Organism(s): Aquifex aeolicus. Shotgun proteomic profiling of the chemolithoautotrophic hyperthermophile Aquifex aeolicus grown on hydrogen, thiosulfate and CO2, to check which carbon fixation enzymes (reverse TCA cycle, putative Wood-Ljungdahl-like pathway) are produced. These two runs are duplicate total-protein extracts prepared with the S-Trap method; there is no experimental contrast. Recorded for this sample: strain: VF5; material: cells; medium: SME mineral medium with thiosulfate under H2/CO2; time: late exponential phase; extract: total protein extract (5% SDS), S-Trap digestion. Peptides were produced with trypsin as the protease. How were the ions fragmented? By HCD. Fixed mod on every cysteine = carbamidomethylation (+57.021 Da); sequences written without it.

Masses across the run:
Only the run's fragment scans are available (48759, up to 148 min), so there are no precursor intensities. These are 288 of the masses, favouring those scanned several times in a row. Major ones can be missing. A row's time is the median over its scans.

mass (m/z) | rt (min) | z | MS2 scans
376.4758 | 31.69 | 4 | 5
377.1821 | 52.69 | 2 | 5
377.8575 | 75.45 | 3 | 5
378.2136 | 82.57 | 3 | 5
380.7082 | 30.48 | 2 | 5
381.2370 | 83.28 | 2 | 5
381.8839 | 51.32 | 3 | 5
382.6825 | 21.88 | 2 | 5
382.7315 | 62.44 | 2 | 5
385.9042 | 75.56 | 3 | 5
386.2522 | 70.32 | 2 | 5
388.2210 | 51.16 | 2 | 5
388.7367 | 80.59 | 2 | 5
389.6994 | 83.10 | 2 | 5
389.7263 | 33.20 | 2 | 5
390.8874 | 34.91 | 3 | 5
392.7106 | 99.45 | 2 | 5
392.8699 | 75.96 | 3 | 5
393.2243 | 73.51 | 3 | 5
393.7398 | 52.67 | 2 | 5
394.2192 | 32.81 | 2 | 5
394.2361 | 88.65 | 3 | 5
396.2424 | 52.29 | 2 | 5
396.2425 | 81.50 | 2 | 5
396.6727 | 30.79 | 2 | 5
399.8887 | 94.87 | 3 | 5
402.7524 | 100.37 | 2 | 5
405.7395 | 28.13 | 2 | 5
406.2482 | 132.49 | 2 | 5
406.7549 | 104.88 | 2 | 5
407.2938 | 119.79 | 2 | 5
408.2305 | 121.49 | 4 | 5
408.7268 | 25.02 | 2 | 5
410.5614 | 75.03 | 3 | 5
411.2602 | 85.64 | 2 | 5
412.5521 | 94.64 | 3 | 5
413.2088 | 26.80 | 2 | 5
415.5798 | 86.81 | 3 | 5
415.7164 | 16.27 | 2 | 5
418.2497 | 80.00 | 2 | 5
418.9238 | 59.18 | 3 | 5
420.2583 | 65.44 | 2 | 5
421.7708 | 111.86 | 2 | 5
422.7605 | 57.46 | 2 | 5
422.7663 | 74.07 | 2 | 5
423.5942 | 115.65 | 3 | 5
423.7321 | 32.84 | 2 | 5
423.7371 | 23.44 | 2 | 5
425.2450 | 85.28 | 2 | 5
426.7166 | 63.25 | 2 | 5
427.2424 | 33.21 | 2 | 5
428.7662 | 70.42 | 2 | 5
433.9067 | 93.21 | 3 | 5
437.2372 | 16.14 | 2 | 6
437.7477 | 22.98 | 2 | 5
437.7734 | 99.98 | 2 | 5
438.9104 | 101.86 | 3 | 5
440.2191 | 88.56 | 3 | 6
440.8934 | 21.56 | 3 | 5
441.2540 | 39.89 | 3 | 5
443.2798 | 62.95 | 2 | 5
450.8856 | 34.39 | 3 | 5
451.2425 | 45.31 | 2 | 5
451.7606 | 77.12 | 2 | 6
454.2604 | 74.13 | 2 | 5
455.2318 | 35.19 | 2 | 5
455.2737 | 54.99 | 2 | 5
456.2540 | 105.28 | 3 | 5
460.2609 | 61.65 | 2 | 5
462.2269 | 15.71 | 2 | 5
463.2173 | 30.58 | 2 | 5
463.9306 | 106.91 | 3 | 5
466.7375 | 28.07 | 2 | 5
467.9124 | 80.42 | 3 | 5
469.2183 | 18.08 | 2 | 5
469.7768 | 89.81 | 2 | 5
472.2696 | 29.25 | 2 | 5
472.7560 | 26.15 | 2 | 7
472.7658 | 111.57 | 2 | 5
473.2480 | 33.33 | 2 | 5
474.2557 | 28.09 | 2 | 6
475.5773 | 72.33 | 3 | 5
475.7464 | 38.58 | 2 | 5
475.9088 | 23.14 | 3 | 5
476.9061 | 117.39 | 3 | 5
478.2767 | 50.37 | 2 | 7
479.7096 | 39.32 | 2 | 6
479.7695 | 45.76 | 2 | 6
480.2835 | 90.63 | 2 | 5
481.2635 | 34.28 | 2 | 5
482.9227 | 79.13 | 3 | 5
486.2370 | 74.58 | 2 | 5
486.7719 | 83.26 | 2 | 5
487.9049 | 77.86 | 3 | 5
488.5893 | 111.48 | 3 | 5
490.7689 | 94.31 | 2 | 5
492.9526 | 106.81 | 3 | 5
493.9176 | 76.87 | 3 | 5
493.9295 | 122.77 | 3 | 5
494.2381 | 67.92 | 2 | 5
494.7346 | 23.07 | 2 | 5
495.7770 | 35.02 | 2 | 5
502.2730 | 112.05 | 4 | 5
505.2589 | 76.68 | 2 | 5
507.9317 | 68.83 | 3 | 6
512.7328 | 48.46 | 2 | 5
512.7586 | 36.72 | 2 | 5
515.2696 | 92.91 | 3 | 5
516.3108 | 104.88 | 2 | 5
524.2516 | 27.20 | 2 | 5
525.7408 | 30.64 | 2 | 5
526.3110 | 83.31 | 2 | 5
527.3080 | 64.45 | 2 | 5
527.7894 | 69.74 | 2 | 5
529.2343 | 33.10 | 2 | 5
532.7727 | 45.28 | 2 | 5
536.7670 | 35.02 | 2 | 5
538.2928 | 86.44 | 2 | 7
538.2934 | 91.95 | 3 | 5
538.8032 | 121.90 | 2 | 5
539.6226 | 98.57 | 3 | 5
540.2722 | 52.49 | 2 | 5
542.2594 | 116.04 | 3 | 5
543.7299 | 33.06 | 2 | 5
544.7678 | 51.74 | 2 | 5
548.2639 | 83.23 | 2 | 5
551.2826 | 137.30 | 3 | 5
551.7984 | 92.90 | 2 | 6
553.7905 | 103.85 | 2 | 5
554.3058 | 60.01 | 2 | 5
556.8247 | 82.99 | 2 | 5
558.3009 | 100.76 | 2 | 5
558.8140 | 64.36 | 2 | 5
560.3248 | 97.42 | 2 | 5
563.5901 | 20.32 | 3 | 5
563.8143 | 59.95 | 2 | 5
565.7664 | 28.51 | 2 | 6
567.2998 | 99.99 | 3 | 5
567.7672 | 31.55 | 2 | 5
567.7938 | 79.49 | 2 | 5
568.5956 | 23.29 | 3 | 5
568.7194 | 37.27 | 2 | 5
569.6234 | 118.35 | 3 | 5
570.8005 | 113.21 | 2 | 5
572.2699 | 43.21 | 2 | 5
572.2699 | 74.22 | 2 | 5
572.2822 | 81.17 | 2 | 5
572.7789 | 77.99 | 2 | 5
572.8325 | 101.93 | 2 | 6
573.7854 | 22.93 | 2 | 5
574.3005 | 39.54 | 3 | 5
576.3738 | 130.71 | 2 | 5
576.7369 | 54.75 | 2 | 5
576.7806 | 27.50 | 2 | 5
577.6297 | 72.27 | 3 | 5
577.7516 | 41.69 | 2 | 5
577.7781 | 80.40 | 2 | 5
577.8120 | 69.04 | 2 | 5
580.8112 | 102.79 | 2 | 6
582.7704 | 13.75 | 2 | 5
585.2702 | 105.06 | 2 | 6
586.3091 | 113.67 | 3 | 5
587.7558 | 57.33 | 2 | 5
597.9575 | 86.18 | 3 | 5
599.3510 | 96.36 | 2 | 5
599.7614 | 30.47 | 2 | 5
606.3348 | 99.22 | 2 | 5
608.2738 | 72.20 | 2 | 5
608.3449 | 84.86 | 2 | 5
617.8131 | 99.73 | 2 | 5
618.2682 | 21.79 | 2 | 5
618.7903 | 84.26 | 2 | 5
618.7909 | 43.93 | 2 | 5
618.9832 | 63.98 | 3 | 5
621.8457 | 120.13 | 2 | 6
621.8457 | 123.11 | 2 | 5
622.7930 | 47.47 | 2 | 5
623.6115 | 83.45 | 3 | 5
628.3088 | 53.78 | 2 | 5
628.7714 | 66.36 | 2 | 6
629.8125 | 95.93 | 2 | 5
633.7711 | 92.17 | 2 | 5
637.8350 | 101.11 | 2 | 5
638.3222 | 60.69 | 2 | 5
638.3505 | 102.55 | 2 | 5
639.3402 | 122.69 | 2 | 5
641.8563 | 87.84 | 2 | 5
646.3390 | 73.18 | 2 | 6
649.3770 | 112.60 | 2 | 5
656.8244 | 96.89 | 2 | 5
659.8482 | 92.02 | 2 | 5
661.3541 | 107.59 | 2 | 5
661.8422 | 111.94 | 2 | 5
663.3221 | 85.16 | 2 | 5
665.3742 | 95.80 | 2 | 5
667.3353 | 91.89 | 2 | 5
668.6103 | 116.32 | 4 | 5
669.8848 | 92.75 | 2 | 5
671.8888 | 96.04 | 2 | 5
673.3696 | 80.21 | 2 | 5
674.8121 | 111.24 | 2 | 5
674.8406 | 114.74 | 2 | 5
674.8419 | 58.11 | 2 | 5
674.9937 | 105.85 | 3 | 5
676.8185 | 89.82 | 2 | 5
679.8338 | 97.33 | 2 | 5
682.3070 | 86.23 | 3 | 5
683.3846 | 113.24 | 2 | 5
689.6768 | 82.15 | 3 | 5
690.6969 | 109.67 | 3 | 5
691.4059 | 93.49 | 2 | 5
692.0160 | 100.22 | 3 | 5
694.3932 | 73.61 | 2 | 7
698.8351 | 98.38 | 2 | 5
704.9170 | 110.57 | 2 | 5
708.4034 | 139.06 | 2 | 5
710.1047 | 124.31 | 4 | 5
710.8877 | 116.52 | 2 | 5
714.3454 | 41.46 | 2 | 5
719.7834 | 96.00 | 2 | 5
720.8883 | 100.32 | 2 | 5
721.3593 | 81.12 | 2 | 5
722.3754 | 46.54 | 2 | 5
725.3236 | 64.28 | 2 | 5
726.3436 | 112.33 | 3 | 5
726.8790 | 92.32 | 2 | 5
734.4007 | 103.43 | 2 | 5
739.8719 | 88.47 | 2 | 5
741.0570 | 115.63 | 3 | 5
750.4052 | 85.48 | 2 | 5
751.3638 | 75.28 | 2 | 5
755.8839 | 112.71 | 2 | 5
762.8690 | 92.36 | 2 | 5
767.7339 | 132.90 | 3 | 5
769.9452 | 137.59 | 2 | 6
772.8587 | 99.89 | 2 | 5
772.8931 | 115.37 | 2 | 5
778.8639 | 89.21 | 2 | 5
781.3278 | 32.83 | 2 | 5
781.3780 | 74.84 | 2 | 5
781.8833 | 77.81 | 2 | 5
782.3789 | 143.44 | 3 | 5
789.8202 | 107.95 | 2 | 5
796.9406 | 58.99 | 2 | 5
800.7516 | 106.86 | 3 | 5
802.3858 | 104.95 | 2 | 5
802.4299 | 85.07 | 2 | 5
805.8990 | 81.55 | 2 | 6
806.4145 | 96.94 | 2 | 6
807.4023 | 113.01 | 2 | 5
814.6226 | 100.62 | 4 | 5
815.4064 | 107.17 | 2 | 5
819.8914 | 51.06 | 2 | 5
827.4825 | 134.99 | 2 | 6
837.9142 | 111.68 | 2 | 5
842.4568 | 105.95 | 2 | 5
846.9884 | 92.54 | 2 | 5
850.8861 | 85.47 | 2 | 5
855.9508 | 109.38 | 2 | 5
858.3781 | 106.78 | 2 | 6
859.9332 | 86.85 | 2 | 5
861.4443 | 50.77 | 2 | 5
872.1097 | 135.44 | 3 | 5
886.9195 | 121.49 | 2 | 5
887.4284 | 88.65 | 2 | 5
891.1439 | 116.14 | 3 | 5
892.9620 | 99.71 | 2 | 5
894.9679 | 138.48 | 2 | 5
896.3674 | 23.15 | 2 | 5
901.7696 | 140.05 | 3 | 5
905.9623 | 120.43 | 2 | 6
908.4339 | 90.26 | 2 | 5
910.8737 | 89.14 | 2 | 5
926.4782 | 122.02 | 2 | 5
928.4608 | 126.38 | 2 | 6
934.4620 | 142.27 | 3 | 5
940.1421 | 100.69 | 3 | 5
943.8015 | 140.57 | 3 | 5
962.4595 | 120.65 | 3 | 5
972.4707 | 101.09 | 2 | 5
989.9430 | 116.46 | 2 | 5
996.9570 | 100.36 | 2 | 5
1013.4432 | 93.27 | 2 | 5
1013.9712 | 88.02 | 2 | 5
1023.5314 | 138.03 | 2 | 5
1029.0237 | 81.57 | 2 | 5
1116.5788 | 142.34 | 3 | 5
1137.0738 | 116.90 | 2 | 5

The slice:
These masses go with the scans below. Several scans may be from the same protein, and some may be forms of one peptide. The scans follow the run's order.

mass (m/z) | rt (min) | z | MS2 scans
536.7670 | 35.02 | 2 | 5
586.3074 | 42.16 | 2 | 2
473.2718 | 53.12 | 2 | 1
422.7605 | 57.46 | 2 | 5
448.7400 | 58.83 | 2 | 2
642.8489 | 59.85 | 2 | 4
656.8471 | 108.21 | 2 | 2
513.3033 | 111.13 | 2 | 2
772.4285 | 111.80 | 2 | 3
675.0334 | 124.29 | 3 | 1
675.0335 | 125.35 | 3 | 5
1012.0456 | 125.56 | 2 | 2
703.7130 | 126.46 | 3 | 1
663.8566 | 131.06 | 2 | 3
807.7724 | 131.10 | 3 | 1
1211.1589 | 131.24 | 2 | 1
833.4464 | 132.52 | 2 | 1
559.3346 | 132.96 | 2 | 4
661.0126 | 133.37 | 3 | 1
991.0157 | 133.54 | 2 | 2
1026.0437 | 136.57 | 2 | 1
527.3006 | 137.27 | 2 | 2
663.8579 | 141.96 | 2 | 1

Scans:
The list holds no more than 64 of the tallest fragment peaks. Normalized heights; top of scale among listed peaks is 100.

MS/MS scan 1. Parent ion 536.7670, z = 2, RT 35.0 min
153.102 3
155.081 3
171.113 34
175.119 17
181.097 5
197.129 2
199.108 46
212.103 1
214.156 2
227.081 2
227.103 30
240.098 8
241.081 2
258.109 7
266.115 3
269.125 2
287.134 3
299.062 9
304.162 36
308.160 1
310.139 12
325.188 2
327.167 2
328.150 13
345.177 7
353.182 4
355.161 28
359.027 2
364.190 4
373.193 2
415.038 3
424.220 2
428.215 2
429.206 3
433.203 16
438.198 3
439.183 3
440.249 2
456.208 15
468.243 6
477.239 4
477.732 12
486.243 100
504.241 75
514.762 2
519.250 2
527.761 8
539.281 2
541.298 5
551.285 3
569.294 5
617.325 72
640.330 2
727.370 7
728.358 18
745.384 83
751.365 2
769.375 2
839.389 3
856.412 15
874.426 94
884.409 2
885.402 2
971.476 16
Fragment annotation: 175.119 [y1]; 304.162 [y2]; 433.203 [y3]; 504.241 [y4]; 617.325 [y5]; 745.384 [y6]; 373.193 [y6++]; 874.426 [y7]; 971.476 [y8]; 486.243 [y8++]; 199.108 [b2]; 328.150 [b3]; 456.208 [b4]; 569.294 [b5]; 640.330 [b6]; 769.375 [b7]; 287.134 [y2-NH3]; 727.370 [y6-H2O]; 728.358 [y6-NH3]; 364.190 [y6-H2O++]; 856.412 [y7-H2O]; 429.206 [y7-NH3++]; 477.239 [y8-H2O++]; 477.732 [y8-NH3++]; 181.097 [b2-H2O]; 310.139 [b3-H2O]; 438.198 [b4-H2O]; 439.183 [b4-NH3]; 551.285 [b5-H2O]; 751.365 [b7-H2O]; 171.113 [a2]; 428.215 [a4]; 541.298 [a5]; 527.761 [precursor-H2O++]; 227.103 [internal-PE]; 240.098 [internal-EQ-H2O]; 258.109 [internal-EQ]; 355.161 [internal-PEQ]; 468.243 [internal-PEQI]; 539.281 [internal-PEQIA]
Candidates, best first:
* TPEQIAEER: 0.99
Protein: Small ribosomal subunit protein uS5 (rpsE, O67563)

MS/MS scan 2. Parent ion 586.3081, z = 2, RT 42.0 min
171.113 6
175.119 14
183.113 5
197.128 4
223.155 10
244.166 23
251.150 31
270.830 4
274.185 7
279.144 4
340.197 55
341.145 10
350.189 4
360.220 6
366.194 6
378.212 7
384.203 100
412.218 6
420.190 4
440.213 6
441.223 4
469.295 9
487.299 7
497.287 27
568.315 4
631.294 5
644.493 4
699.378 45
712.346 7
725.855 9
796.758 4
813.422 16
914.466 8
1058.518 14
Fragment annotation: 175.119 [y1]; 274.185 [y2]; 487.299 [y4]; 699.378 [y6]; 350.189 [y6++]; 813.422 [y7]; 914.466 [y8]; 1058.518 [y10]; 171.113 [b2]
Candidates, best first:
* IGSTNPDNVVR: 0.99
Protein: Small ribosomal subunit protein uS5 (rpsE, O67563)

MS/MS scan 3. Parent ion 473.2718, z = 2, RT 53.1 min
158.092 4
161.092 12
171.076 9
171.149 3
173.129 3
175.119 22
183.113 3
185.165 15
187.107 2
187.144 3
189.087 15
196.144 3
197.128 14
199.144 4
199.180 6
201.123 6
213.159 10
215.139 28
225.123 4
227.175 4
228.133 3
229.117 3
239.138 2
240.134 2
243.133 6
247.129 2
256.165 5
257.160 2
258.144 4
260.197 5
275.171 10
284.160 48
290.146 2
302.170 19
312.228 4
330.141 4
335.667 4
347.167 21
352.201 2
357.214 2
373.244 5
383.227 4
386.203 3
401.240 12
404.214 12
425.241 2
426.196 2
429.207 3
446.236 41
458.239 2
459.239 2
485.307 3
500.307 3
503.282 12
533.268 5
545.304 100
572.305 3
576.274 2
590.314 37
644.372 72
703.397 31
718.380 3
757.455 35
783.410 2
Fragment annotation: 175.119 [y1]; 290.146 [y2]; 347.167 [y3]; 446.236 [y4]; 545.304 [y5]; 644.372 [y6]; 757.455 [y7]; 189.087 [b2]; 302.170 [b3]; 401.240 [b4]; 500.307 [b5]; 158.092 [y1-NH3]; 330.141 [y3-NH3]; 429.207 [y4-NH3]; 171.076 [b2-H2O]; 284.160 [b3-H2O]; 383.227 [b4-H2O]; 161.092 [a2]; 373.244 [a4]; 171.149 [internal-VV-CO]; 185.165 [internal-LV-CO]; 187.144 [internal-TL-CO]; 197.128 [internal-TL-H2O]; 199.144 [internal-VV]; 213.159 [internal-LV]; 215.139 [internal-TL]; 256.165 [internal-VVG]; 312.228 [internal-LVV]
Candidates, best first:
* STLVVVGDR: 0.99
Protein: Small ribosomal subunit protein uS5 (rpsE, O67563)

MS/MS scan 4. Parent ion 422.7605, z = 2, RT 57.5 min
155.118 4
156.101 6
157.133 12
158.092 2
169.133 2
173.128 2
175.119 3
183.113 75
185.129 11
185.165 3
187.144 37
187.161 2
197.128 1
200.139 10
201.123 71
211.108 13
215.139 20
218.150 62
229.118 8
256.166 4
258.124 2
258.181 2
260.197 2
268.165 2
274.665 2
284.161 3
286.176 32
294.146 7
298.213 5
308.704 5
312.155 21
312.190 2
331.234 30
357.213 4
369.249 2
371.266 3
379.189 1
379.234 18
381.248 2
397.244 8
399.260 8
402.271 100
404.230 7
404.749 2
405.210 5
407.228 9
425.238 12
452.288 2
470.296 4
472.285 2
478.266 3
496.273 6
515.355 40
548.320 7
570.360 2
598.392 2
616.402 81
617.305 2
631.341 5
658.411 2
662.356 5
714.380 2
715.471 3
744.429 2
Fragment annotation: 218.150 [y2]; 331.234 [y3]; 402.271 [y4]; 515.355 [y5]; 258.181 [y5++]; 616.402 [y6]; 308.704 [y6++]; 715.471 [y7]; 229.118 [b2]; 200.139 [y2-H2O]; 598.392 [y6-H2O]; 211.108 [b2-H2O]; 312.155 [b3-H2O]; 425.238 [b4-H2O]; 496.273 [b5-H2O]; 201.123 [a2]; 157.133 [internal-LA-CO]; 185.129 [internal-LA]; 187.144 [internal-TL-CO]; 197.128 [internal-TL-H2O]; 215.139 [internal-TL]; 256.166 [internal-AIA]; 268.165 [internal-TLA-H2O]; 286.176 [internal-TLA]; 298.213 [internal-LAI]; 369.249 [internal-LAIA]; 399.260 [internal-TLAI]
Candidates, best first:
* EVTLAIAK: 0.99
Protein: Small ribosomal subunit protein uS5 (rpsE, O67563)

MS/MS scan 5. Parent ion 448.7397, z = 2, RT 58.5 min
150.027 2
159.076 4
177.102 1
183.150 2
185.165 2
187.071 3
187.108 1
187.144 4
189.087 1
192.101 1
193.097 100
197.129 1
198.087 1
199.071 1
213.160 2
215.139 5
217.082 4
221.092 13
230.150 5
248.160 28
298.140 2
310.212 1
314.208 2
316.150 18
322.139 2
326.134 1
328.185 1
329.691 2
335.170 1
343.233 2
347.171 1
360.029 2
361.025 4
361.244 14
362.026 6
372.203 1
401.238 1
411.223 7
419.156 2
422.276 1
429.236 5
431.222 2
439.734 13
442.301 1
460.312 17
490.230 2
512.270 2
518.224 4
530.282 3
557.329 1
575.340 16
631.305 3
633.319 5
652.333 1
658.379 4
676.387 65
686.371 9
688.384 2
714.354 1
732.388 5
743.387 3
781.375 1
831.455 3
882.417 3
Fragment annotation: 248.160 [y2]; 361.244 [y3]; 460.312 [y4]; 575.340 [y5]; 676.387 [y6]; 221.092 [b2]; 322.139 [b3]; 230.150 [y2-H2O]; 343.233 [y3-H2O]; 442.301 [y4-H2O]; 557.329 [y5-H2O]; 658.379 [y6-H2O]; 329.691 [y6-H2O++]; 411.223 [y7-H2O++]; 419.156 [b4-H2O]; 518.224 [b5-H2O]; 631.305 [b6-H2O]; 193.097 [a2]; 439.734 [precursor-H2O++]; 185.165 [internal-VL-CO]; 187.144 [internal-LT-CO]; 189.087 [internal-TD-CO]; 197.129 [internal-LT-H2O]; 199.071 [internal-TD-H2O]; 213.160 [internal-VL]; 215.139 [internal-LT]; 217.082 [internal-TD]; 298.140 [internal-TDV-H2O]; 314.208 [internal-VLT]; 316.150 [internal-TDV]; 328.185 [internal-DVL]; 429.236 [internal-TDVL]
Candidates, best first:
* GYTDVLTK: 0.99
Protein: Small ribosomal subunit protein uS5 (rpsE, O67563)

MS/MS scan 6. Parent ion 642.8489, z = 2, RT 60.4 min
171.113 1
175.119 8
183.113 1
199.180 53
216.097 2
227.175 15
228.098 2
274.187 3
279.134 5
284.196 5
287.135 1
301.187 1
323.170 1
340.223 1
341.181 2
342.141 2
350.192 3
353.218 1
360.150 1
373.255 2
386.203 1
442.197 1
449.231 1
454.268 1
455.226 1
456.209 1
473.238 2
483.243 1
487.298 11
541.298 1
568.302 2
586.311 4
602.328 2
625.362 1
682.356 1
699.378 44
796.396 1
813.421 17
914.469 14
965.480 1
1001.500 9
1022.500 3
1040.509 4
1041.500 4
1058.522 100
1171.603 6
Against scan 2, the neutral mass is about 113.08 Da heavier. Shared peaks include that scan's y1, y2, y4, y6, y6++, y7, y8 and y10. Shifted by that mass: that scan's b2 to 284.196 (b3 here).
Fragment annotation: 175.119 [y1]; 274.187 [y2]; 373.255 [y3]; 487.298 [y4]; 602.328 [y5]; 699.378 [y6]; 350.192 [y6++]; 813.421 [y7]; 914.469 [y8]; 1001.500 [y9]; 1058.522 [y10]; 1171.603 [y11]; 227.175 [b2]; 284.196 [b3]; 682.356 [y6-NH3]; 796.396 [y7-NH3]; 1040.509 [y10-H2O]; 1041.500 [y10-NH3]; 353.218 [b4-H2O]; 454.268 [b5-H2O]; 199.180 [a2]; 171.113 [internal-IG]; 216.097 [internal-TN]; 360.150 [internal-GSTN]
Candidates, best first:
* IIGSTNPDNVVR: 0.99
Protein: Small ribosomal subunit protein uS5 (rpsE, O67563)

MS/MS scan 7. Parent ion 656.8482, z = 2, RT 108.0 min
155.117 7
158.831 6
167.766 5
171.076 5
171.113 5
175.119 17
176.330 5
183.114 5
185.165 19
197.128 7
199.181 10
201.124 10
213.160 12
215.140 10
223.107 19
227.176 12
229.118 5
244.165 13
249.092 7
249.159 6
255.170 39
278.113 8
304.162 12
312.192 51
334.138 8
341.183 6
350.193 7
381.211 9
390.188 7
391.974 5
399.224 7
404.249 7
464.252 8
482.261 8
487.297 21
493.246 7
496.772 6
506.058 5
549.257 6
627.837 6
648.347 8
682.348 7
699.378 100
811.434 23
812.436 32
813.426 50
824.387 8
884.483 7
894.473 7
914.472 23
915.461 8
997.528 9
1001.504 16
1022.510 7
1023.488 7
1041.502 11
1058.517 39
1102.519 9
Compared with scan 6, this peptide measures about 28.00 Da heavier. Recurring here: scan 6's y1, y4, y6, y6++, y7, y8, y9 and y10. Shifted by that mass: that scan's b2 to 255.170, b3 to 312.192.
Fragment annotation: 175.119 [y1]; 487.297 [y4]; 699.378 [y6]; 350.193 [y6++]; 813.426 [y7]; 914.472 [y8]; 1001.504 [y9]; 1058.517 [y10]; 255.170 [b2]; 312.192 [b3]; 399.224 [b4]; 682.348 [y6-NH3]; 341.183 [y6-H2O++]; 1041.502 [y10-NH3]; 381.211 [b4-H2O]; 482.261 [b5-H2O]; 227.176 [a2]; 171.113 [internal-IG]
Candidates, best first:
* [+27.9949]-IIGSTNPDNVVR: 0.85
Protein: Small ribosomal subunit protein uS5 (rpsE, O67563)

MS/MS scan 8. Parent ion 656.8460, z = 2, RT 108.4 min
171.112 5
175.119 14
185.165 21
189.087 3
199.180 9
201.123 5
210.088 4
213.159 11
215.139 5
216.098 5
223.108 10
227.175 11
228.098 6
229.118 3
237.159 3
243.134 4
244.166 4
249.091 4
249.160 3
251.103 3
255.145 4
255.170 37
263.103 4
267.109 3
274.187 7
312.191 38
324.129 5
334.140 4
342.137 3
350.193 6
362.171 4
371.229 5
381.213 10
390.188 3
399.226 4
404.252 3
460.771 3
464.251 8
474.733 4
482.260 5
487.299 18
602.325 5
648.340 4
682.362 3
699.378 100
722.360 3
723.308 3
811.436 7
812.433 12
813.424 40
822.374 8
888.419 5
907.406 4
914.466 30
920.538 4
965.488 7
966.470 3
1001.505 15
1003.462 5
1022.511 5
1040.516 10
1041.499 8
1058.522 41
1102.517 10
The same precursor as scan 7 and at about the same time. The peaks in common include scan 7's y1, y4, y6, y6++, y7, y8, y9 and y10.
Fragment annotation: 175.119 [y1]; 274.187 [y2]; 487.299 [y4]; 602.325 [y5]; 699.378 [y6]; 350.193 [y6++]; 813.424 [y7]; 914.466 [y8]; 1001.505 [y9]; 1058.522 [y10]; 255.170 [b2]; 312.191 [b3]; 399.226 [b4]; 1040.516 [y10-H2O]; 1041.499 [y10-NH3]; 237.159 [b2-H2O]; 381.213 [b4-H2O]; 482.260 [b5-H2O]; 227.175 [a2]; 371.229 [a4]; 171.112 [internal-IG]; 189.087 [internal-ST]; 216.098 [internal-TN]
Candidates, best first:
* [+27.9949]-IIGSTNPDNVVR: 0.75
Protein: Small ribosomal subunit protein uS5 (rpsE, O67563), if the peptide is right

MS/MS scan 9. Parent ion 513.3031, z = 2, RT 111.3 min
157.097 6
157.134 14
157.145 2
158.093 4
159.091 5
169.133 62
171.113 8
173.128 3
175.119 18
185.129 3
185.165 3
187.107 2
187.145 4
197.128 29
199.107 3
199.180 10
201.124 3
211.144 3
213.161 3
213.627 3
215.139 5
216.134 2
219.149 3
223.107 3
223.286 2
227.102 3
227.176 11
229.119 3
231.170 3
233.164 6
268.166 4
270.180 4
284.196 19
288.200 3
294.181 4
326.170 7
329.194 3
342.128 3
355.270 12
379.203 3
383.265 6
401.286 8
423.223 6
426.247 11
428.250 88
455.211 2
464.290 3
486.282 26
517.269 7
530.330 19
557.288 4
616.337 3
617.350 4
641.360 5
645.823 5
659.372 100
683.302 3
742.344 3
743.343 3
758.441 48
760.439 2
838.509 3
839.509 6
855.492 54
Fragment annotation: 175.119 [y1]; 288.200 [y2]; 401.286 [y3]; 530.330 [y4]; 659.372 [y5]; 758.441 [y6]; 855.492 [y7]; 428.250 [y7++]; 171.113 [b2]; 268.166 [b3]; 158.093 [y1-NH3]; 641.360 [y5-H2O]; 169.133 [internal-PV-CO]; 197.128 [internal-PV]; 199.180 [internal-IL-CO]; 201.124 [internal-VE-CO]; 211.144 [internal-LP]; 227.176 [internal-IL]; 229.119 [internal-VE]; 326.170 [internal-PVE]; 455.211 [internal-PVEE]
Candidates, best first:
* GLPVEEILR: 0.99
Protein: Small ribosomal subunit protein uS5 (rpsE, O67563)

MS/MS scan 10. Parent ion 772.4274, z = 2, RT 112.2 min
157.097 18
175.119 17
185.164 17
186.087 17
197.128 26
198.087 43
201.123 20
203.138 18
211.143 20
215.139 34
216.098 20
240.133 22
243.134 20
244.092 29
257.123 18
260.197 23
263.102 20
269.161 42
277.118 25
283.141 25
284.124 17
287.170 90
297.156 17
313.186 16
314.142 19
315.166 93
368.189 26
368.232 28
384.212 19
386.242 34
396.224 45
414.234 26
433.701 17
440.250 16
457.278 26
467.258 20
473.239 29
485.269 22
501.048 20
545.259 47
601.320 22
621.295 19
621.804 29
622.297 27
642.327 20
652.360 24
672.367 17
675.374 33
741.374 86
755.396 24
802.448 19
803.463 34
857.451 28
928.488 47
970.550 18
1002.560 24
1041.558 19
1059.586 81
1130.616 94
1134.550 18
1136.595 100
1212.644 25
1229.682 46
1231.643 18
Fragment annotation: 203.138 [y2]; 675.374 [y6]; 803.463 [y7]; 1002.560 [y10]; 1059.586 [y11]; 1130.616 [y12]; 1229.682 [y13]; 216.098 [b3]; 315.166 [b4]; 414.234 [b5]; 485.269 [b6]; 1041.558 [y11-H2O]; 1212.644 [y13-NH3]; 198.087 [b3-H2O]; 297.156 [b4-H2O]; 396.224 [b5-H2O]; 467.258 [b6-H2O]; 287.170 [a4]; 457.278 [a6]; 186.087 [internal-AGG]; 257.123 [internal-AGGA]; 473.239 [internal-PVFE]
Candidates, best first:
* GTGVVAGGAAKPVFELA: 0.99
Protein: Small ribosomal subunit protein uS5 (rpsE, O67563)

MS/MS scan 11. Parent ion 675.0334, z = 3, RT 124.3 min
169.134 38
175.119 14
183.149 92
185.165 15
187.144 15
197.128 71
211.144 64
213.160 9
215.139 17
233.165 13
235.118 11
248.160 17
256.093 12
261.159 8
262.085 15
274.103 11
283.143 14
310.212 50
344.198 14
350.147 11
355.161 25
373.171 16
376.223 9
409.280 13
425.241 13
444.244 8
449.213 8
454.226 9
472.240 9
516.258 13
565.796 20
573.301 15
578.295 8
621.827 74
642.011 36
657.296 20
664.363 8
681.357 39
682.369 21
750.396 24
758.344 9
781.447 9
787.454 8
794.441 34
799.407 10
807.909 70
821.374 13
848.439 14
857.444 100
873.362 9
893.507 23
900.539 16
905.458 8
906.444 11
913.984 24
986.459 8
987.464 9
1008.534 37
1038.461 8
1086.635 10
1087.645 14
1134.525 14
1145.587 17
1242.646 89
Fragment annotation: 248.160 [y2]; 376.223 [y4]; 681.357 [y7]; 794.441 [y8]; 893.507 [y9]; 1008.534 [y10]; 1145.587 [y11]; 573.301 [y11++]; 1242.646 [y12]; 621.827 [y12++]; 750.396 [y15++]; 807.909 [y16++]; 857.444 [y17++]; 913.984 [y18++]; 642.011 [y19+++]; 197.128 [b2]; 310.212 [b3]; 409.280 [b4]; 781.447 [b8]; 565.796 [b11++]; 848.439 [y17-H2O++]; 664.363 [b7-H2O]; 169.134 [a2]; 183.149 [internal-PI-CO]; 185.165 [internal-IV-CO]; 211.144 [internal-PI]; 213.160 [internal-IV]; 235.118 [internal-PH]; 256.093 [internal-DGT-H2O]; 274.103 [internal-DGT]; 350.147 [internal-PHD]; 373.171 [internal-VDGT]; 425.241 [internal-PIVD]; 449.213 [internal-VPHD]
Candidates, best first:
* VPIVDGTVPHDVIGTFGATK: 0.99
Protein: Small ribosomal subunit protein uS5 (rpsE, O67563)

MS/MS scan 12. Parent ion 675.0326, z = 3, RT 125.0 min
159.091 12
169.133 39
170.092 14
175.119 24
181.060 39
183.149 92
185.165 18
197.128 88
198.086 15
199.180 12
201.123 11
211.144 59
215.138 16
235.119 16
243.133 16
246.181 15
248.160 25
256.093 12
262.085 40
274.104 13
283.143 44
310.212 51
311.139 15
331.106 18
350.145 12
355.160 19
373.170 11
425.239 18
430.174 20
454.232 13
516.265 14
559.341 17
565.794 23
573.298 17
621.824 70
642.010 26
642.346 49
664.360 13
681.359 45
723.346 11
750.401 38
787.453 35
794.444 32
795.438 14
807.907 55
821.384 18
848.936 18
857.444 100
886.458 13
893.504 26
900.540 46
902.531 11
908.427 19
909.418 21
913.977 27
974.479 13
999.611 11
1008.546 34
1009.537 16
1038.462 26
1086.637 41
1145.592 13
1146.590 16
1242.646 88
The same precursor as scan 11. Shared peaks include that scan's y11++, y12, y12++, y15++, y16++, y17++, y18++ and y19+++.
Fragment annotation: 248.160 [y2]; 681.359 [y7]; 794.444 [y8]; 893.504 [y9]; 1008.546 [y10]; 1145.592 [y11]; 573.298 [y11++]; 1242.646 [y12]; 621.824 [y12++]; 750.401 [y15++]; 807.907 [y16++]; 857.444 [y17++]; 913.977 [y18++]; 642.010 [y19+++]; 197.128 [b2]; 310.212 [b3]; 565.794 [b11++]; 848.936 [y17-NH3++]; 664.360 [b7-H2O]; 169.133 [a2]; 183.149 [internal-PI-CO]; 201.123 [internal-TV]; 211.144 [internal-PI]; 235.119 [internal-PH]; 256.093 [internal-DGT-H2O]; 274.104 [internal-DGT]; 350.145 [internal-PHD]; 373.170 [internal-VDGT]; 425.239 [internal-PIVD]; 642.346 [y19+++ 13C]; 1146.590 [y11 13C]
Candidates, best first:
* VPIVDGTVPHDVIGTFGATK: 0.99
Protein: Small ribosomal subunit protein uS5 (rpsE, O67563)

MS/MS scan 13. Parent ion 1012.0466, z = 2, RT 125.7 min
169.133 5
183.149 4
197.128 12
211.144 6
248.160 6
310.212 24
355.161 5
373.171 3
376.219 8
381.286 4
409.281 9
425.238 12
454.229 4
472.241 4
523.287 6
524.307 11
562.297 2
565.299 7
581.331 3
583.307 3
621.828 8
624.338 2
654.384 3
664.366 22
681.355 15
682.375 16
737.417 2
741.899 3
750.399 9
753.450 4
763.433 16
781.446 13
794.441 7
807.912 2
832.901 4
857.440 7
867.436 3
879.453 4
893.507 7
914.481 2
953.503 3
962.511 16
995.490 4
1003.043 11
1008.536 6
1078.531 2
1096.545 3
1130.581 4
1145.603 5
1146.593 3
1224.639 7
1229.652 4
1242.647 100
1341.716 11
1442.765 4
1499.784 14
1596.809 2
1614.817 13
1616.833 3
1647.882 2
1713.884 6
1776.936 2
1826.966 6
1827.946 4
The same neutral mass as scan 11, at another charge. The peaks in common include that scan's y9, y10, y11, y12, y12++, y15++, y16++ and y17++.
Fragment annotation: 248.160 [y2]; 376.219 [y4]; 523.287 [y5]; 624.338 [y6]; 681.355 [y7]; 794.441 [y8]; 893.507 [y9]; 1008.536 [y10]; 1145.603 [y11]; 1242.647 [y12]; 621.828 [y12++]; 1341.716 [y13]; 1442.765 [y14]; 1499.784 [y15]; 750.399 [y15++]; 1614.817 [y16]; 807.912 [y16++]; 1713.884 [y17]; 857.440 [y17++]; 1826.966 [y18]; 962.511 [y19++]; 197.128 [b2]; 310.212 [b3]; 409.281 [b4]; 524.307 [b5]; 581.331 [b6]; 682.375 [b7]; 781.446 [b8]; 1130.581 [b11]; 1229.652 [b12]; 1647.882 [b16]; 1224.639 [y12-H2O]; 1596.809 [y16-H2O]; 953.503 [y19-H2O++]; 664.366 [b7-H2O]; 763.433 [b8-H2O]; 741.899 [b15-H2O++]; 169.133 [a2]; 381.286 [a4]; 654.384 [a7]; 753.450 [a8]; 1003.043 [precursor-H2O++]; 183.149 [internal-PI-CO]; 211.144 [internal-PI]; 373.171 [internal-VDGT]; 425.238 [internal-PIVD]; 562.297 [internal-PHDVI]; 583.307 [internal-PIVDGT]
Candidates, best first:
* VPIVDGTVPHDVIGTFGATK: 0.99
Protein: Small ribosomal subunit protein uS5 (rpsE, O67563)

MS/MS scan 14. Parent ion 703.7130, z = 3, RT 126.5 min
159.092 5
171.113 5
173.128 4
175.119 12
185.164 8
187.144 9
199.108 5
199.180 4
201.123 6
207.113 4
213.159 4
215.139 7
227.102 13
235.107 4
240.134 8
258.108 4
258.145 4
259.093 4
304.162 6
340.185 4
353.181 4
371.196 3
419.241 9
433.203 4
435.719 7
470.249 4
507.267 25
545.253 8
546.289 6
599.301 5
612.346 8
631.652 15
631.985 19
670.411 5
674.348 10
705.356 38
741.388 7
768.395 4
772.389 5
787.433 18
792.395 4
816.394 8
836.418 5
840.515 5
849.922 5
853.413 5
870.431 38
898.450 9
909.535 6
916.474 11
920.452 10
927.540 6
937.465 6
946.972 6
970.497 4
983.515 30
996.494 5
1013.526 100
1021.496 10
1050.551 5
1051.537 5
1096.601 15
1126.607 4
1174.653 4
Fragment annotation: 175.119 [y1]; 304.162 [y2]; 433.203 [y3]; 546.289 [y4]; 674.348 [y5]; 787.433 [y6]; 916.474 [y7]; 1013.526 [y8]; 507.267 [y8++]; 1126.607 [y9]; 612.346 [b5]; 741.388 [b6]; 371.196 [b6++]; 870.431 [b7]; 435.719 [b7++]; 983.515 [b8]; 1096.601 [b9]; 996.494 [y8-NH3]; 240.134 [b2-NH3]; 853.413 [b7-NH3]; 199.108 [internal-PE-CO]; 227.102 [internal-PE]; 259.093 [internal-EE]; 340.185 [internal-LPE]
Candidates, best first:
* KQQNIEEILPELQLEER: 0.99
Protein: Small ribosomal subunit protein uS5 (rpsE, O67563)
Likely also present: KDVLTIGLSYTSQPFGEGAK (3+), giving 670.411 [b6]; 705.356 [y7]; 840.515 [b8]; 920.452 [y9]; 1021.496 [y10]

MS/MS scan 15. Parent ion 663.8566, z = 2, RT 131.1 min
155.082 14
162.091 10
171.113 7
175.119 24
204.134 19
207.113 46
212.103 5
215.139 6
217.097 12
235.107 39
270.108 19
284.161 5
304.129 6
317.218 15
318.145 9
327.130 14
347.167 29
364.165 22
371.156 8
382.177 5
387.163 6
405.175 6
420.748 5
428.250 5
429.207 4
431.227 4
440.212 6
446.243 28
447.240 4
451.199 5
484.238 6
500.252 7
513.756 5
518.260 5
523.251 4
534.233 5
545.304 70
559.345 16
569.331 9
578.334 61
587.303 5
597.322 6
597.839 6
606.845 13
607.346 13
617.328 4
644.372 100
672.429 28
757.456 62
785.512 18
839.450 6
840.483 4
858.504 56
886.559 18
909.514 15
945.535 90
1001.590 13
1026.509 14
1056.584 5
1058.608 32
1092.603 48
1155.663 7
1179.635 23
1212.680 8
Relative to scan 3, the neutral mass is about 381.17 Da heavier. Shared peaks include that scan's y1, y3, y5, y6 and y7.
Fragment annotation: 175.119 [y1]; 347.167 [y3]; 545.304 [y5]; 644.372 [y6]; 757.456 [y7]; 858.504 [y8]; 945.535 [y9]; 1092.603 [y10]; 1179.635 [y11]; 235.107 [b2]; 382.177 [b3]; 429.207 [y4-NH3]; 420.748 [y8-H2O++]; 217.097 [b2-H2O]; 364.165 [b3-H2O]; 451.199 [b4-H2O]; 207.113 [a2]; 215.139 [internal-TL]
Candidates, best first:
* FSFSTLVVVGDR: 0.99
Protein: Small ribosomal subunit protein uS5 (rpsE, O67563)
Likely also present: LGPGDTILIELGK (2+), giving 171.113 [b2]; 204.134 [y2]; 317.218 [y3]; 440.212 [b5]; 559.345 [y5]; 672.429 [y6]; 785.512 [y7]; 886.559 [y8]; 1001.590 [y9]; 1058.608 [y10]; 1155.663 [y11]; 1212.680 [y12]

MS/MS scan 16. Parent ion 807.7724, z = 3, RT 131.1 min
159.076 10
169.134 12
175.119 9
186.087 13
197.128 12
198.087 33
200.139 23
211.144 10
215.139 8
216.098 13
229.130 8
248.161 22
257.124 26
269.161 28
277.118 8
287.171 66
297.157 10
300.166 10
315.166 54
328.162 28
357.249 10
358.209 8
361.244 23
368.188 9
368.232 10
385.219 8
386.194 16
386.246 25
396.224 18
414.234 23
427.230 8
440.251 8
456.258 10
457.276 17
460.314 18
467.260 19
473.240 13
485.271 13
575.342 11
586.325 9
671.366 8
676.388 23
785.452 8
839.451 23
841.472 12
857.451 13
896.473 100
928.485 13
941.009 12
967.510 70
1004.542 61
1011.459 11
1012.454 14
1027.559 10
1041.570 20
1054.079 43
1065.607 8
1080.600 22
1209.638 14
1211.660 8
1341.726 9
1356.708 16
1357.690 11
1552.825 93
Against scan 10, this peptide measures about 877.46 Da heavier. Recurring here: that scan's b3, b4, b5 and b6. Moved by the same mass: that scan's y2 to 1080.600 (y10 here), y6 to 1552.825 (y14 here).
Fragment annotation: 248.161 [y2]; 361.244 [y3]; 460.314 [y4]; 575.342 [y5]; 676.388 [y6]; 839.451 [y7]; 896.473 [y8]; 967.510 [y9]; 1080.600 [y10]; 1209.638 [y11]; 1356.708 [y12]; 1552.825 [y14]; 1004.542 [y20++]; 1054.079 [y21++]; 159.076 [b2]; 216.098 [b3]; 315.166 [b4]; 414.234 [b5]; 485.271 [b6]; 1065.607 [b13]; 1341.726 [b15]; 671.366 [b15++]; 198.087 [b3-H2O]; 297.157 [b4-H2O]; 396.224 [b5-H2O]; 467.260 [b6-H2O]; 287.171 [a4]; 457.276 [a6]; 169.134 [internal-PV-CO]; 186.087 [internal-AGG]; 197.128 [internal-PV]; 200.139 [internal-AK]; 215.139 [internal-LT]; 257.124 [internal-AGGA]; 277.118 [internal-FE]; 368.232 [internal-AAKP]; 473.240 [internal-PVFE]; 586.325 [internal-PVFEL]
Candidates, best first:
* GTGVVAGGAAKPVFELAGYTDVLTK: 0.99
Protein: Small ribosomal subunit protein uS5 (rpsE, O67563)

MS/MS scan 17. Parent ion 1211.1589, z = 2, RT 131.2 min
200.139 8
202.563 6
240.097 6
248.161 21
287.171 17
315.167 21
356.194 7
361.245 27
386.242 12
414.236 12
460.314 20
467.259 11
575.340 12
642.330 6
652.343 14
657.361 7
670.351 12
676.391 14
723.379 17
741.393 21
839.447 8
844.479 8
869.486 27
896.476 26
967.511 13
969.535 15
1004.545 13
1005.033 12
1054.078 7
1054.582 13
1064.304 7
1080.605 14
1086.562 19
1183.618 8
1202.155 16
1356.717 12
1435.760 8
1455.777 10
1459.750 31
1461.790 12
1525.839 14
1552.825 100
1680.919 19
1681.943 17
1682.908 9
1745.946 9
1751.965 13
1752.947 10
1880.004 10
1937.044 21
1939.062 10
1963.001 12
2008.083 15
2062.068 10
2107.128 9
The same neutral mass as scan 16, in a different charge state and at about the same time. The peaks in common include that scan's y7, y8, y9, y10, y12, y14, y20++ and y21++.
Fragment annotation: 248.161 [y2]; 361.245 [y3]; 460.314 [y4]; 575.340 [y5]; 676.391 [y6]; 839.447 [y7]; 896.476 [y8]; 967.511 [y9]; 1080.605 [y10]; 1356.717 [y12]; 1455.777 [y13]; 1552.825 [y14]; 1680.919 [y15]; 1751.965 [y16]; 1880.004 [y18]; 1937.044 [y19]; 2008.083 [y20]; 1004.545 [y20++]; 2107.128 [y21]; 1054.078 [y21++]; 315.167 [b4]; 414.236 [b5]; 670.351 [b9]; 741.393 [b10]; 869.486 [b11]; 1525.839 [b17]; 1745.946 [b19]; 467.259 [b6-H2O]; 652.343 [b9-H2O]; 723.379 [b10-H2O]; 287.171 [a4]; 386.242 [a5]; 1202.155 [precursor-H2O++]; 200.139 [internal-AK]; 657.361 [internal-PVFELA]; 1054.582 [y21++ 13C]
Candidates, best first:
* GTGVVAGGAAKPVFELAGYTDVLTK: 0.99
Protein: Small ribosomal subunit protein uS5 (rpsE, O67563)

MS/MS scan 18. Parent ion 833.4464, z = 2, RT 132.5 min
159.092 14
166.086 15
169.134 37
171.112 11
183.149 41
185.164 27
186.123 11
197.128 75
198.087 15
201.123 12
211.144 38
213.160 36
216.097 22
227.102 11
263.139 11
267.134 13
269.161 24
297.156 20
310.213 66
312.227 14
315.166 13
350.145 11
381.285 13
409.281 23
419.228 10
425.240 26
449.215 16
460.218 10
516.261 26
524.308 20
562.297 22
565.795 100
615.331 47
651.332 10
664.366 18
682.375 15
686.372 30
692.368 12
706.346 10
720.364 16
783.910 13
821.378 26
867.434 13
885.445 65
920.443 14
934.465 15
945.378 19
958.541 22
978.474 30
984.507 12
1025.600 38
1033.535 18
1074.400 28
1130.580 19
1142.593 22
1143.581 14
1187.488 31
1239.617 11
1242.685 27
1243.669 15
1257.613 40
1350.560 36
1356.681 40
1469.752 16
Compared with scan 12, this peptide measures about 357.20 Da lighter. Shared peaks include that scan's b2, b3 and b11++. Moved by the same mass: scan 12's y12 to 885.445 (y8 here).
Fragment annotation: 166.086 [y1]; 267.134 [y2]; 651.332 [y6]; 885.445 [y8]; 984.507 [y9]; 1142.593 [y11]; 1257.613 [y12]; 1356.681 [y13]; 1469.752 [y14]; 783.910 [y15++]; 197.128 [b2]; 310.213 [b3]; 409.281 [b4]; 524.308 [b5]; 682.375 [b7]; 1130.580 [b11]; 565.795 [b11++]; 615.331 [b12++]; 419.228 [y4-H2O]; 867.434 [y8-H2O]; 664.366 [b7-H2O]; 169.134 [a2]; 381.285 [a4]; 171.112 [internal-IG]; 183.149 [internal-PI-CO]; 185.164 [internal-IV-CO]; 201.123 [internal-TV]; 211.144 [internal-PI]; 213.160 [internal-IV]; 350.145 [internal-PHD]; 425.240 [internal-PIVD]; 449.215 [internal-VPHD]; 562.297 [internal-PHDVI]
Candidates, best first:
* VPIVDGTVPHDVIGTF: 0.99
Protein: Small ribosomal subunit protein uS5 (rpsE, O67563)

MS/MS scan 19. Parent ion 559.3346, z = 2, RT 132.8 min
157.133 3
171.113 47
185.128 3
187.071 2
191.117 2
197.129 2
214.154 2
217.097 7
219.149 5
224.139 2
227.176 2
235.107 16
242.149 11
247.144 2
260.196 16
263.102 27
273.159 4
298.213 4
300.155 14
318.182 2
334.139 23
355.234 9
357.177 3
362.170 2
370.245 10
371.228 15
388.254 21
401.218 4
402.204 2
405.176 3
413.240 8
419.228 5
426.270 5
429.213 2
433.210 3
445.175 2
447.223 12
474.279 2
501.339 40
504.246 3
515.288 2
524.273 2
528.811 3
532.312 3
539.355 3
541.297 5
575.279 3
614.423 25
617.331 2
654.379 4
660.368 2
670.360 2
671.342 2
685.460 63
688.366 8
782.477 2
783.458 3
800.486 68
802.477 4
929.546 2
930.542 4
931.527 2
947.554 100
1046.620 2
Fragment annotation: 260.196 [y2]; 388.254 [y3]; 501.339 [y4]; 614.423 [y5]; 685.460 [y6]; 800.486 [y7]; 947.554 [y8]; 474.279 [y8++]; 1046.620 [y9]; 171.113 [b2]; 318.182 [b3]; 433.210 [b4]; 504.246 [b5]; 617.331 [b6]; 370.245 [y3-H2O]; 371.228 [y3-NH3]; 782.477 [y7-H2O]; 783.458 [y7-NH3]; 929.546 [y8-H2O]; 157.133 [internal-AL-CO]; 185.128 [internal-AL]; 187.071 [internal-DA]; 214.154 [internal-LQ-CO]; 219.149 [internal-VF-CO]; 227.176 [internal-LL]; 235.107 [internal-FD-CO]; 242.149 [internal-LQ]; 247.144 [internal-VF]; 263.102 [internal-FD]; 298.213 [internal-ALL]; 300.155 [internal-DAL]; 334.139 [internal-FDA]; 355.234 [internal-LLQ]; 362.170 [internal-VFD]; 413.240 [internal-DALL]; 426.270 [internal-ALLQ]; 447.223 [internal-FDAL]
Candidates, best first:
* AVFDALLQLK: 0.99
Protein: Small ribosomal subunit protein uS5 (rpsE, O67563)

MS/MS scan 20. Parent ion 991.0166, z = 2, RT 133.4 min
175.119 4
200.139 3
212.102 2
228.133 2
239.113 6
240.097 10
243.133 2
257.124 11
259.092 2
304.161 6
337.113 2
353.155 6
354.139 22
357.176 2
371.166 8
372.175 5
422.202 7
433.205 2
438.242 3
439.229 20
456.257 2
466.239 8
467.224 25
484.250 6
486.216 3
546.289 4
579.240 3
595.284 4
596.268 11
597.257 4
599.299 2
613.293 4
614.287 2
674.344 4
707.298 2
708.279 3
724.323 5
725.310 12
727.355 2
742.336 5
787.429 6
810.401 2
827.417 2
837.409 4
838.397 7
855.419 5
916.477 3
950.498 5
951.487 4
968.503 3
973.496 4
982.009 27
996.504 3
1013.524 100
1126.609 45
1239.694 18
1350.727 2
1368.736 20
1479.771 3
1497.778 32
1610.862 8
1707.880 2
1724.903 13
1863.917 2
Compared with scan 14, the neutral mass is about 128.10 Da lighter. Shared peaks include scan 14's y2, y3, y4, y5, y6, y7, y8 and y9. Moved by the same mass: that scan's b5 to 484.250 (b4 here), b6 to 613.293 (b5 here), b7 to 742.336 (b6 here), b8 to 855.419 (b7 here), b9 to 968.503 (b8 here).
Fragment annotation: 175.119 [y1]; 304.161 [y2]; 433.205 [y3]; 546.289 [y4]; 674.344 [y5]; 787.429 [y6]; 916.477 [y7]; 1013.524 [y8]; 1126.609 [y9]; 1239.694 [y10]; 1368.736 [y11]; 1497.778 [y12]; 1610.862 [y13]; 1724.903 [y14]; 257.124 [b2]; 371.166 [b3]; 484.250 [b4]; 613.293 [b5]; 742.336 [b6]; 855.419 [b7]; 968.503 [b8]; 996.504 [y8-NH3]; 1350.727 [y11-H2O]; 1479.771 [y12-H2O]; 1707.880 [y14-NH3]; 239.113 [b2-H2O]; 240.097 [b2-NH3]; 353.155 [b3-H2O]; 354.139 [b3-NH3]; 466.239 [b4-H2O]; 467.224 [b4-NH3]; 595.284 [b5-H2O]; 596.268 [b5-NH3]; 724.323 [b6-H2O]; 725.310 [b6-NH3]; 837.409 [b7-H2O]; 838.397 [b7-NH3]; 950.498 [b8-H2O]; 456.257 [a4]; 982.009 [precursor-H2O++]; 200.139 [internal-NI-CO]; 228.133 [internal-NI]; 243.133 [internal-IE]; 259.092 [internal-EE]; 357.176 [internal-NIE]; 372.175 [internal-IEE]; 486.216 [internal-NIEE]
Candidates, best first:
* QQNIEEILPELQLEER: 0.99
Protein: Small ribosomal subunit protein uS5 (rpsE, O67563)

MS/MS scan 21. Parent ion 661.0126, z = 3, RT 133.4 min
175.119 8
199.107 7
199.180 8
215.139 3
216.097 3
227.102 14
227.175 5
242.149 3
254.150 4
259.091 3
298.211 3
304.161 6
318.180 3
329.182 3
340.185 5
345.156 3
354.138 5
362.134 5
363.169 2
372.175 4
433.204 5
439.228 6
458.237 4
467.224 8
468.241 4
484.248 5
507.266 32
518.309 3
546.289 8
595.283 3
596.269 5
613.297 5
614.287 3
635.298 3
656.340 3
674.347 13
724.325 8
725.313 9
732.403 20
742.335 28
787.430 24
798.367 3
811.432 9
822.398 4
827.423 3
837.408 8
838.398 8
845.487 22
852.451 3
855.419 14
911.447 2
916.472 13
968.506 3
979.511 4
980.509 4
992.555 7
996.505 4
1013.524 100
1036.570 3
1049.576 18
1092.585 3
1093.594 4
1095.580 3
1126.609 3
The same neutral mass as scan 20, at another charge and at about the same time. Recurring here: that scan's y2, y3, y4, y5, y6, y7, y8 and y9.
Fragment annotation: 175.119 [y1]; 304.161 [y2]; 433.204 [y3]; 546.289 [y4]; 674.347 [y5]; 787.430 [y6]; 916.472 [y7]; 1013.524 [y8]; 507.266 [y8++]; 1126.609 [y9]; 484.248 [b4]; 613.297 [b5]; 742.335 [b6]; 855.419 [b7]; 968.506 [b8]; 656.340 [y5-H2O]; 996.505 [y8-NH3]; 354.138 [b3-NH3]; 467.224 [b4-NH3]; 595.283 [b5-H2O]; 596.269 [b5-NH3]; 724.325 [b6-H2O]; 725.313 [b6-NH3]; 837.408 [b7-H2O]; 838.398 [b7-NH3]; 827.423 [a7]; 199.107 [internal-PE-CO]; 199.180 [internal-IL-CO]; 227.102 [internal-PE]; 227.175 [internal-IL]; 242.149 [internal-LQ]; 259.091 [internal-EE]; 340.185 [internal-LPE]; 372.175 [internal-IEE]; 468.241 [internal-PELQ]
Candidates, best first:
* QQNIEEILPELQLEER: 0.99
Protein: Small ribosomal subunit protein uS5 (rpsE, O67563)

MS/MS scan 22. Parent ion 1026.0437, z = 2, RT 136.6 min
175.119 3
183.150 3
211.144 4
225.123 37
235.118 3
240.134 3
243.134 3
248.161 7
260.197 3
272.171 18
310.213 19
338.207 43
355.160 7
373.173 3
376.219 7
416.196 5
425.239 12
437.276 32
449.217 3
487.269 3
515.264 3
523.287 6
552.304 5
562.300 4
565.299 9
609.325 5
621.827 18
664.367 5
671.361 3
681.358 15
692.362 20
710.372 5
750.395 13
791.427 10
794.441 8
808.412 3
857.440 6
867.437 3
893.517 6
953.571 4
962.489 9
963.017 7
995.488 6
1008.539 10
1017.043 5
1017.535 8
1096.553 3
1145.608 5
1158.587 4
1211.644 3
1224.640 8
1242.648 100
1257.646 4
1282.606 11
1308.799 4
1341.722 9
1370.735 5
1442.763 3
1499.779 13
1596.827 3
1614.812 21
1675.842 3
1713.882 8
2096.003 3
Compared with scan 13, the neutral mass is about 27.99 Da heavier. The peaks in common include scan 13's y12++, y13, y14, y15, y15++, y16, y17 and y17++. Moved by the same mass: scan 13's b2 to 225.123, b3 to 338.207, b4 to 437.276, b5 to 552.304, b6 to 609.325.
Fragment annotation: 248.161 [y2]; 376.219 [y4]; 523.287 [y5]; 681.358 [y7]; 794.441 [y8]; 893.517 [y9]; 1008.539 [y10]; 1242.648 [y12]; 621.827 [y12++]; 1341.722 [y13]; 671.361 [y13++]; 1442.763 [y14]; 1499.779 [y15]; 750.395 [y15++]; 1614.812 [y16]; 1713.882 [y17]; 857.440 [y17++]; 225.123 [b2]; 338.207 [b3]; 437.276 [b4]; 552.304 [b5]; 609.325 [b6]; 710.372 [b7]; 1158.587 [b11]; 1257.646 [b12]; 1370.735 [b13]; 1224.640 [y12-H2O]; 692.362 [b7-H2O]; 791.427 [b8-H2O]; 310.213 [a3]; 1017.043 [precursor-H2O++]; 1017.535 [precursor-NH3++]; 183.150 [internal-PI-CO]; 211.144 [internal-PI]; 235.118 [internal-PH]; 373.173 [internal-VDGT]; 425.239 [internal-PIVD]; 449.217 [internal-VPHD]; 562.300 [internal-PHDVI]
Candidates, best first:
* [+27.9949]-VPIVDGTVPHDVIGTFGATK: 0.85
Protein: Small ribosomal subunit protein uS5 (rpsE, O67563)

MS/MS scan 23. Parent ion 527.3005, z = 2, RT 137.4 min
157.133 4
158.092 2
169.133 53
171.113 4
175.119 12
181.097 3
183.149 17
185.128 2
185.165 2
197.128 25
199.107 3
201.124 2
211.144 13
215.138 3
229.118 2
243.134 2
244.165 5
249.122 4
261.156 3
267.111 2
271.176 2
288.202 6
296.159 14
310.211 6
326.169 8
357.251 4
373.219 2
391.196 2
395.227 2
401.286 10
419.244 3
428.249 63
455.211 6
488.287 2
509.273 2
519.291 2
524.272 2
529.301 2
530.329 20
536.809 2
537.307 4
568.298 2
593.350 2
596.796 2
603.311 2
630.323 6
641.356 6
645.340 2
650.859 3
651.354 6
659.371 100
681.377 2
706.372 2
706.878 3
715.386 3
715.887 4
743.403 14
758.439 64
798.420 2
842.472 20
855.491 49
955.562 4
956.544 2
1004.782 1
Compared with scan 9, this peptide measures about 27.99 Da heavier. The peaks in common include that scan's y1, y2, y3, y4, y5, y6, y7 and y7++. Shifted by that mass: scan 9's b2 to 199.107, b3 to 296.159.
Fragment annotation: 175.119 [y1]; 288.202 [y2]; 401.286 [y3]; 530.329 [y4]; 659.371 [y5]; 758.439 [y6]; 855.491 [y7]; 428.249 [y7++]; 199.107 [b2]; 296.159 [b3]; 395.227 [b4]; 524.272 [b5]; 158.092 [y1-NH3]; 271.176 [y2-NH3]; 641.356 [y5-H2O]; 419.244 [y7-H2O++]; 181.097 [b2-H2O]; 171.113 [a2]; 169.133 [internal-PV-CO]; 183.149 [internal-LP-CO]; 197.128 [internal-PV]; 201.124 [internal-VE-CO]; 211.144 [internal-LP]; 215.138 [internal-EI-CO]; 229.118 [internal-VE]; 243.134 [internal-EI]; 310.211 [internal-LPV]; 326.169 [internal-PVE]; 455.211 [internal-PVEE]; 568.298 [internal-PVEEI]; 681.377 [internal-PVEEIL]
Candidates, best first:
* [+27.9949]-GLPVEEILR: 0.85
Protein: Small ribosomal subunit protein uS5 (rpsE, O67563)

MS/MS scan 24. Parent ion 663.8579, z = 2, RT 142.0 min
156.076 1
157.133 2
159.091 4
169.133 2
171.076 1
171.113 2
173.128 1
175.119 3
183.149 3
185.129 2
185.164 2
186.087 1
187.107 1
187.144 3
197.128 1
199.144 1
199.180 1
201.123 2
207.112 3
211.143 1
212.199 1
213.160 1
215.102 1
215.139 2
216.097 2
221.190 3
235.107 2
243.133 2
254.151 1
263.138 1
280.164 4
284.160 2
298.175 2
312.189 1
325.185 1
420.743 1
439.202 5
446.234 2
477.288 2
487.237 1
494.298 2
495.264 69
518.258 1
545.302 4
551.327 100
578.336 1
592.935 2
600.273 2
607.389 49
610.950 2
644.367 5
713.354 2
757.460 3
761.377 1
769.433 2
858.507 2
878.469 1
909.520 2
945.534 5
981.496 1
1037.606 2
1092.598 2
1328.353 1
The same precursor as scan 15, but 11 min later. Shared peaks include scan 15's b2, y1, y5, y6, y7, y8, y9 and y10.
Fragment annotation: 175.119 [y1]; 446.234 [y4]; 545.302 [y5]; 644.367 [y6]; 757.460 [y7]; 858.507 [y8]; 945.534 [y9]; 1092.598 [y10]; 235.107 [b2]; 207.112 [a2]
Candidates, best first:
* FSFSTLVVVGDR: 0.90
Protein: Small ribosomal subunit protein uS5 (rpsE, O67563)

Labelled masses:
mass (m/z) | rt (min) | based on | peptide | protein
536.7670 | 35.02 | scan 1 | TPEQIAEER | rpsE
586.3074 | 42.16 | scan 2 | IGSTNPDNVVR | rpsE
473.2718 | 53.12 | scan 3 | STLVVVGDR | rpsE
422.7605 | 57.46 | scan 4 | EVTLAIAK | rpsE
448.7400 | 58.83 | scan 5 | GYTDVLTK | rpsE
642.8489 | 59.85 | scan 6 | IIGSTNPDNVVR | rpsE
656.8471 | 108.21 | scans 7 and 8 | [+27.9949]-IIGSTNPDNVVR | rpsE
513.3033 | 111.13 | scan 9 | GLPVEEILR | rpsE
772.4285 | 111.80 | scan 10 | GTGVVAGGAAKPVFELA | rpsE
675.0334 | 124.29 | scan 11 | VPIVDGTVPHDVIGTFGATK | rpsE
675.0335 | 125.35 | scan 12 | VPIVDGTVPHDVIGTFGATK | rpsE
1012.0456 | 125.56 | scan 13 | VPIVDGTVPHDVIGTFGATK | rpsE
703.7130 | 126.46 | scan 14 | KQQNIEEILPELQLEER | rpsE
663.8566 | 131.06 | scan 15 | FSFSTLVVVGDR | rpsE
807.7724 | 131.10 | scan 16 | GTGVVAGGAAKPVFELAGYTDVLTK | rpsE
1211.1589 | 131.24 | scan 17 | GTGVVAGGAAKPVFELAGYTDVLTK | rpsE
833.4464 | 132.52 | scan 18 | VPIVDGTVPHDVIGTF | rpsE
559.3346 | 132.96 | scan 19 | AVFDALLQLK | rpsE
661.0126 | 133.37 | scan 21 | QQNIEEILPELQLEER | rpsE
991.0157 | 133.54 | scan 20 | QQNIEEILPELQLEER | rpsE
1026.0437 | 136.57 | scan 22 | [+27.9949]-VPIVDGTVPHDVIGTFGATK | rpsE
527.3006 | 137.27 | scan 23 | [+27.9949]-GLPVEEILR | rpsE
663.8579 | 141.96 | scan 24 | FSFSTLVVVGDR | rpsE

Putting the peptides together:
- Scans 1, 2, 3, 4, 5, 6, 7, 9, 10, 11, 12, 13, 14, 15, 16, 17, 18, 19, 20, 21, 22, 23 and 24: 15 peptides of Small ribosomal subunit protein uS5 (rpsE, O67563). These scans cover residues 15-31, 48-59, 72-79, 91-110 and 119-183 of its 208 residues. Scan 8 may belong here too.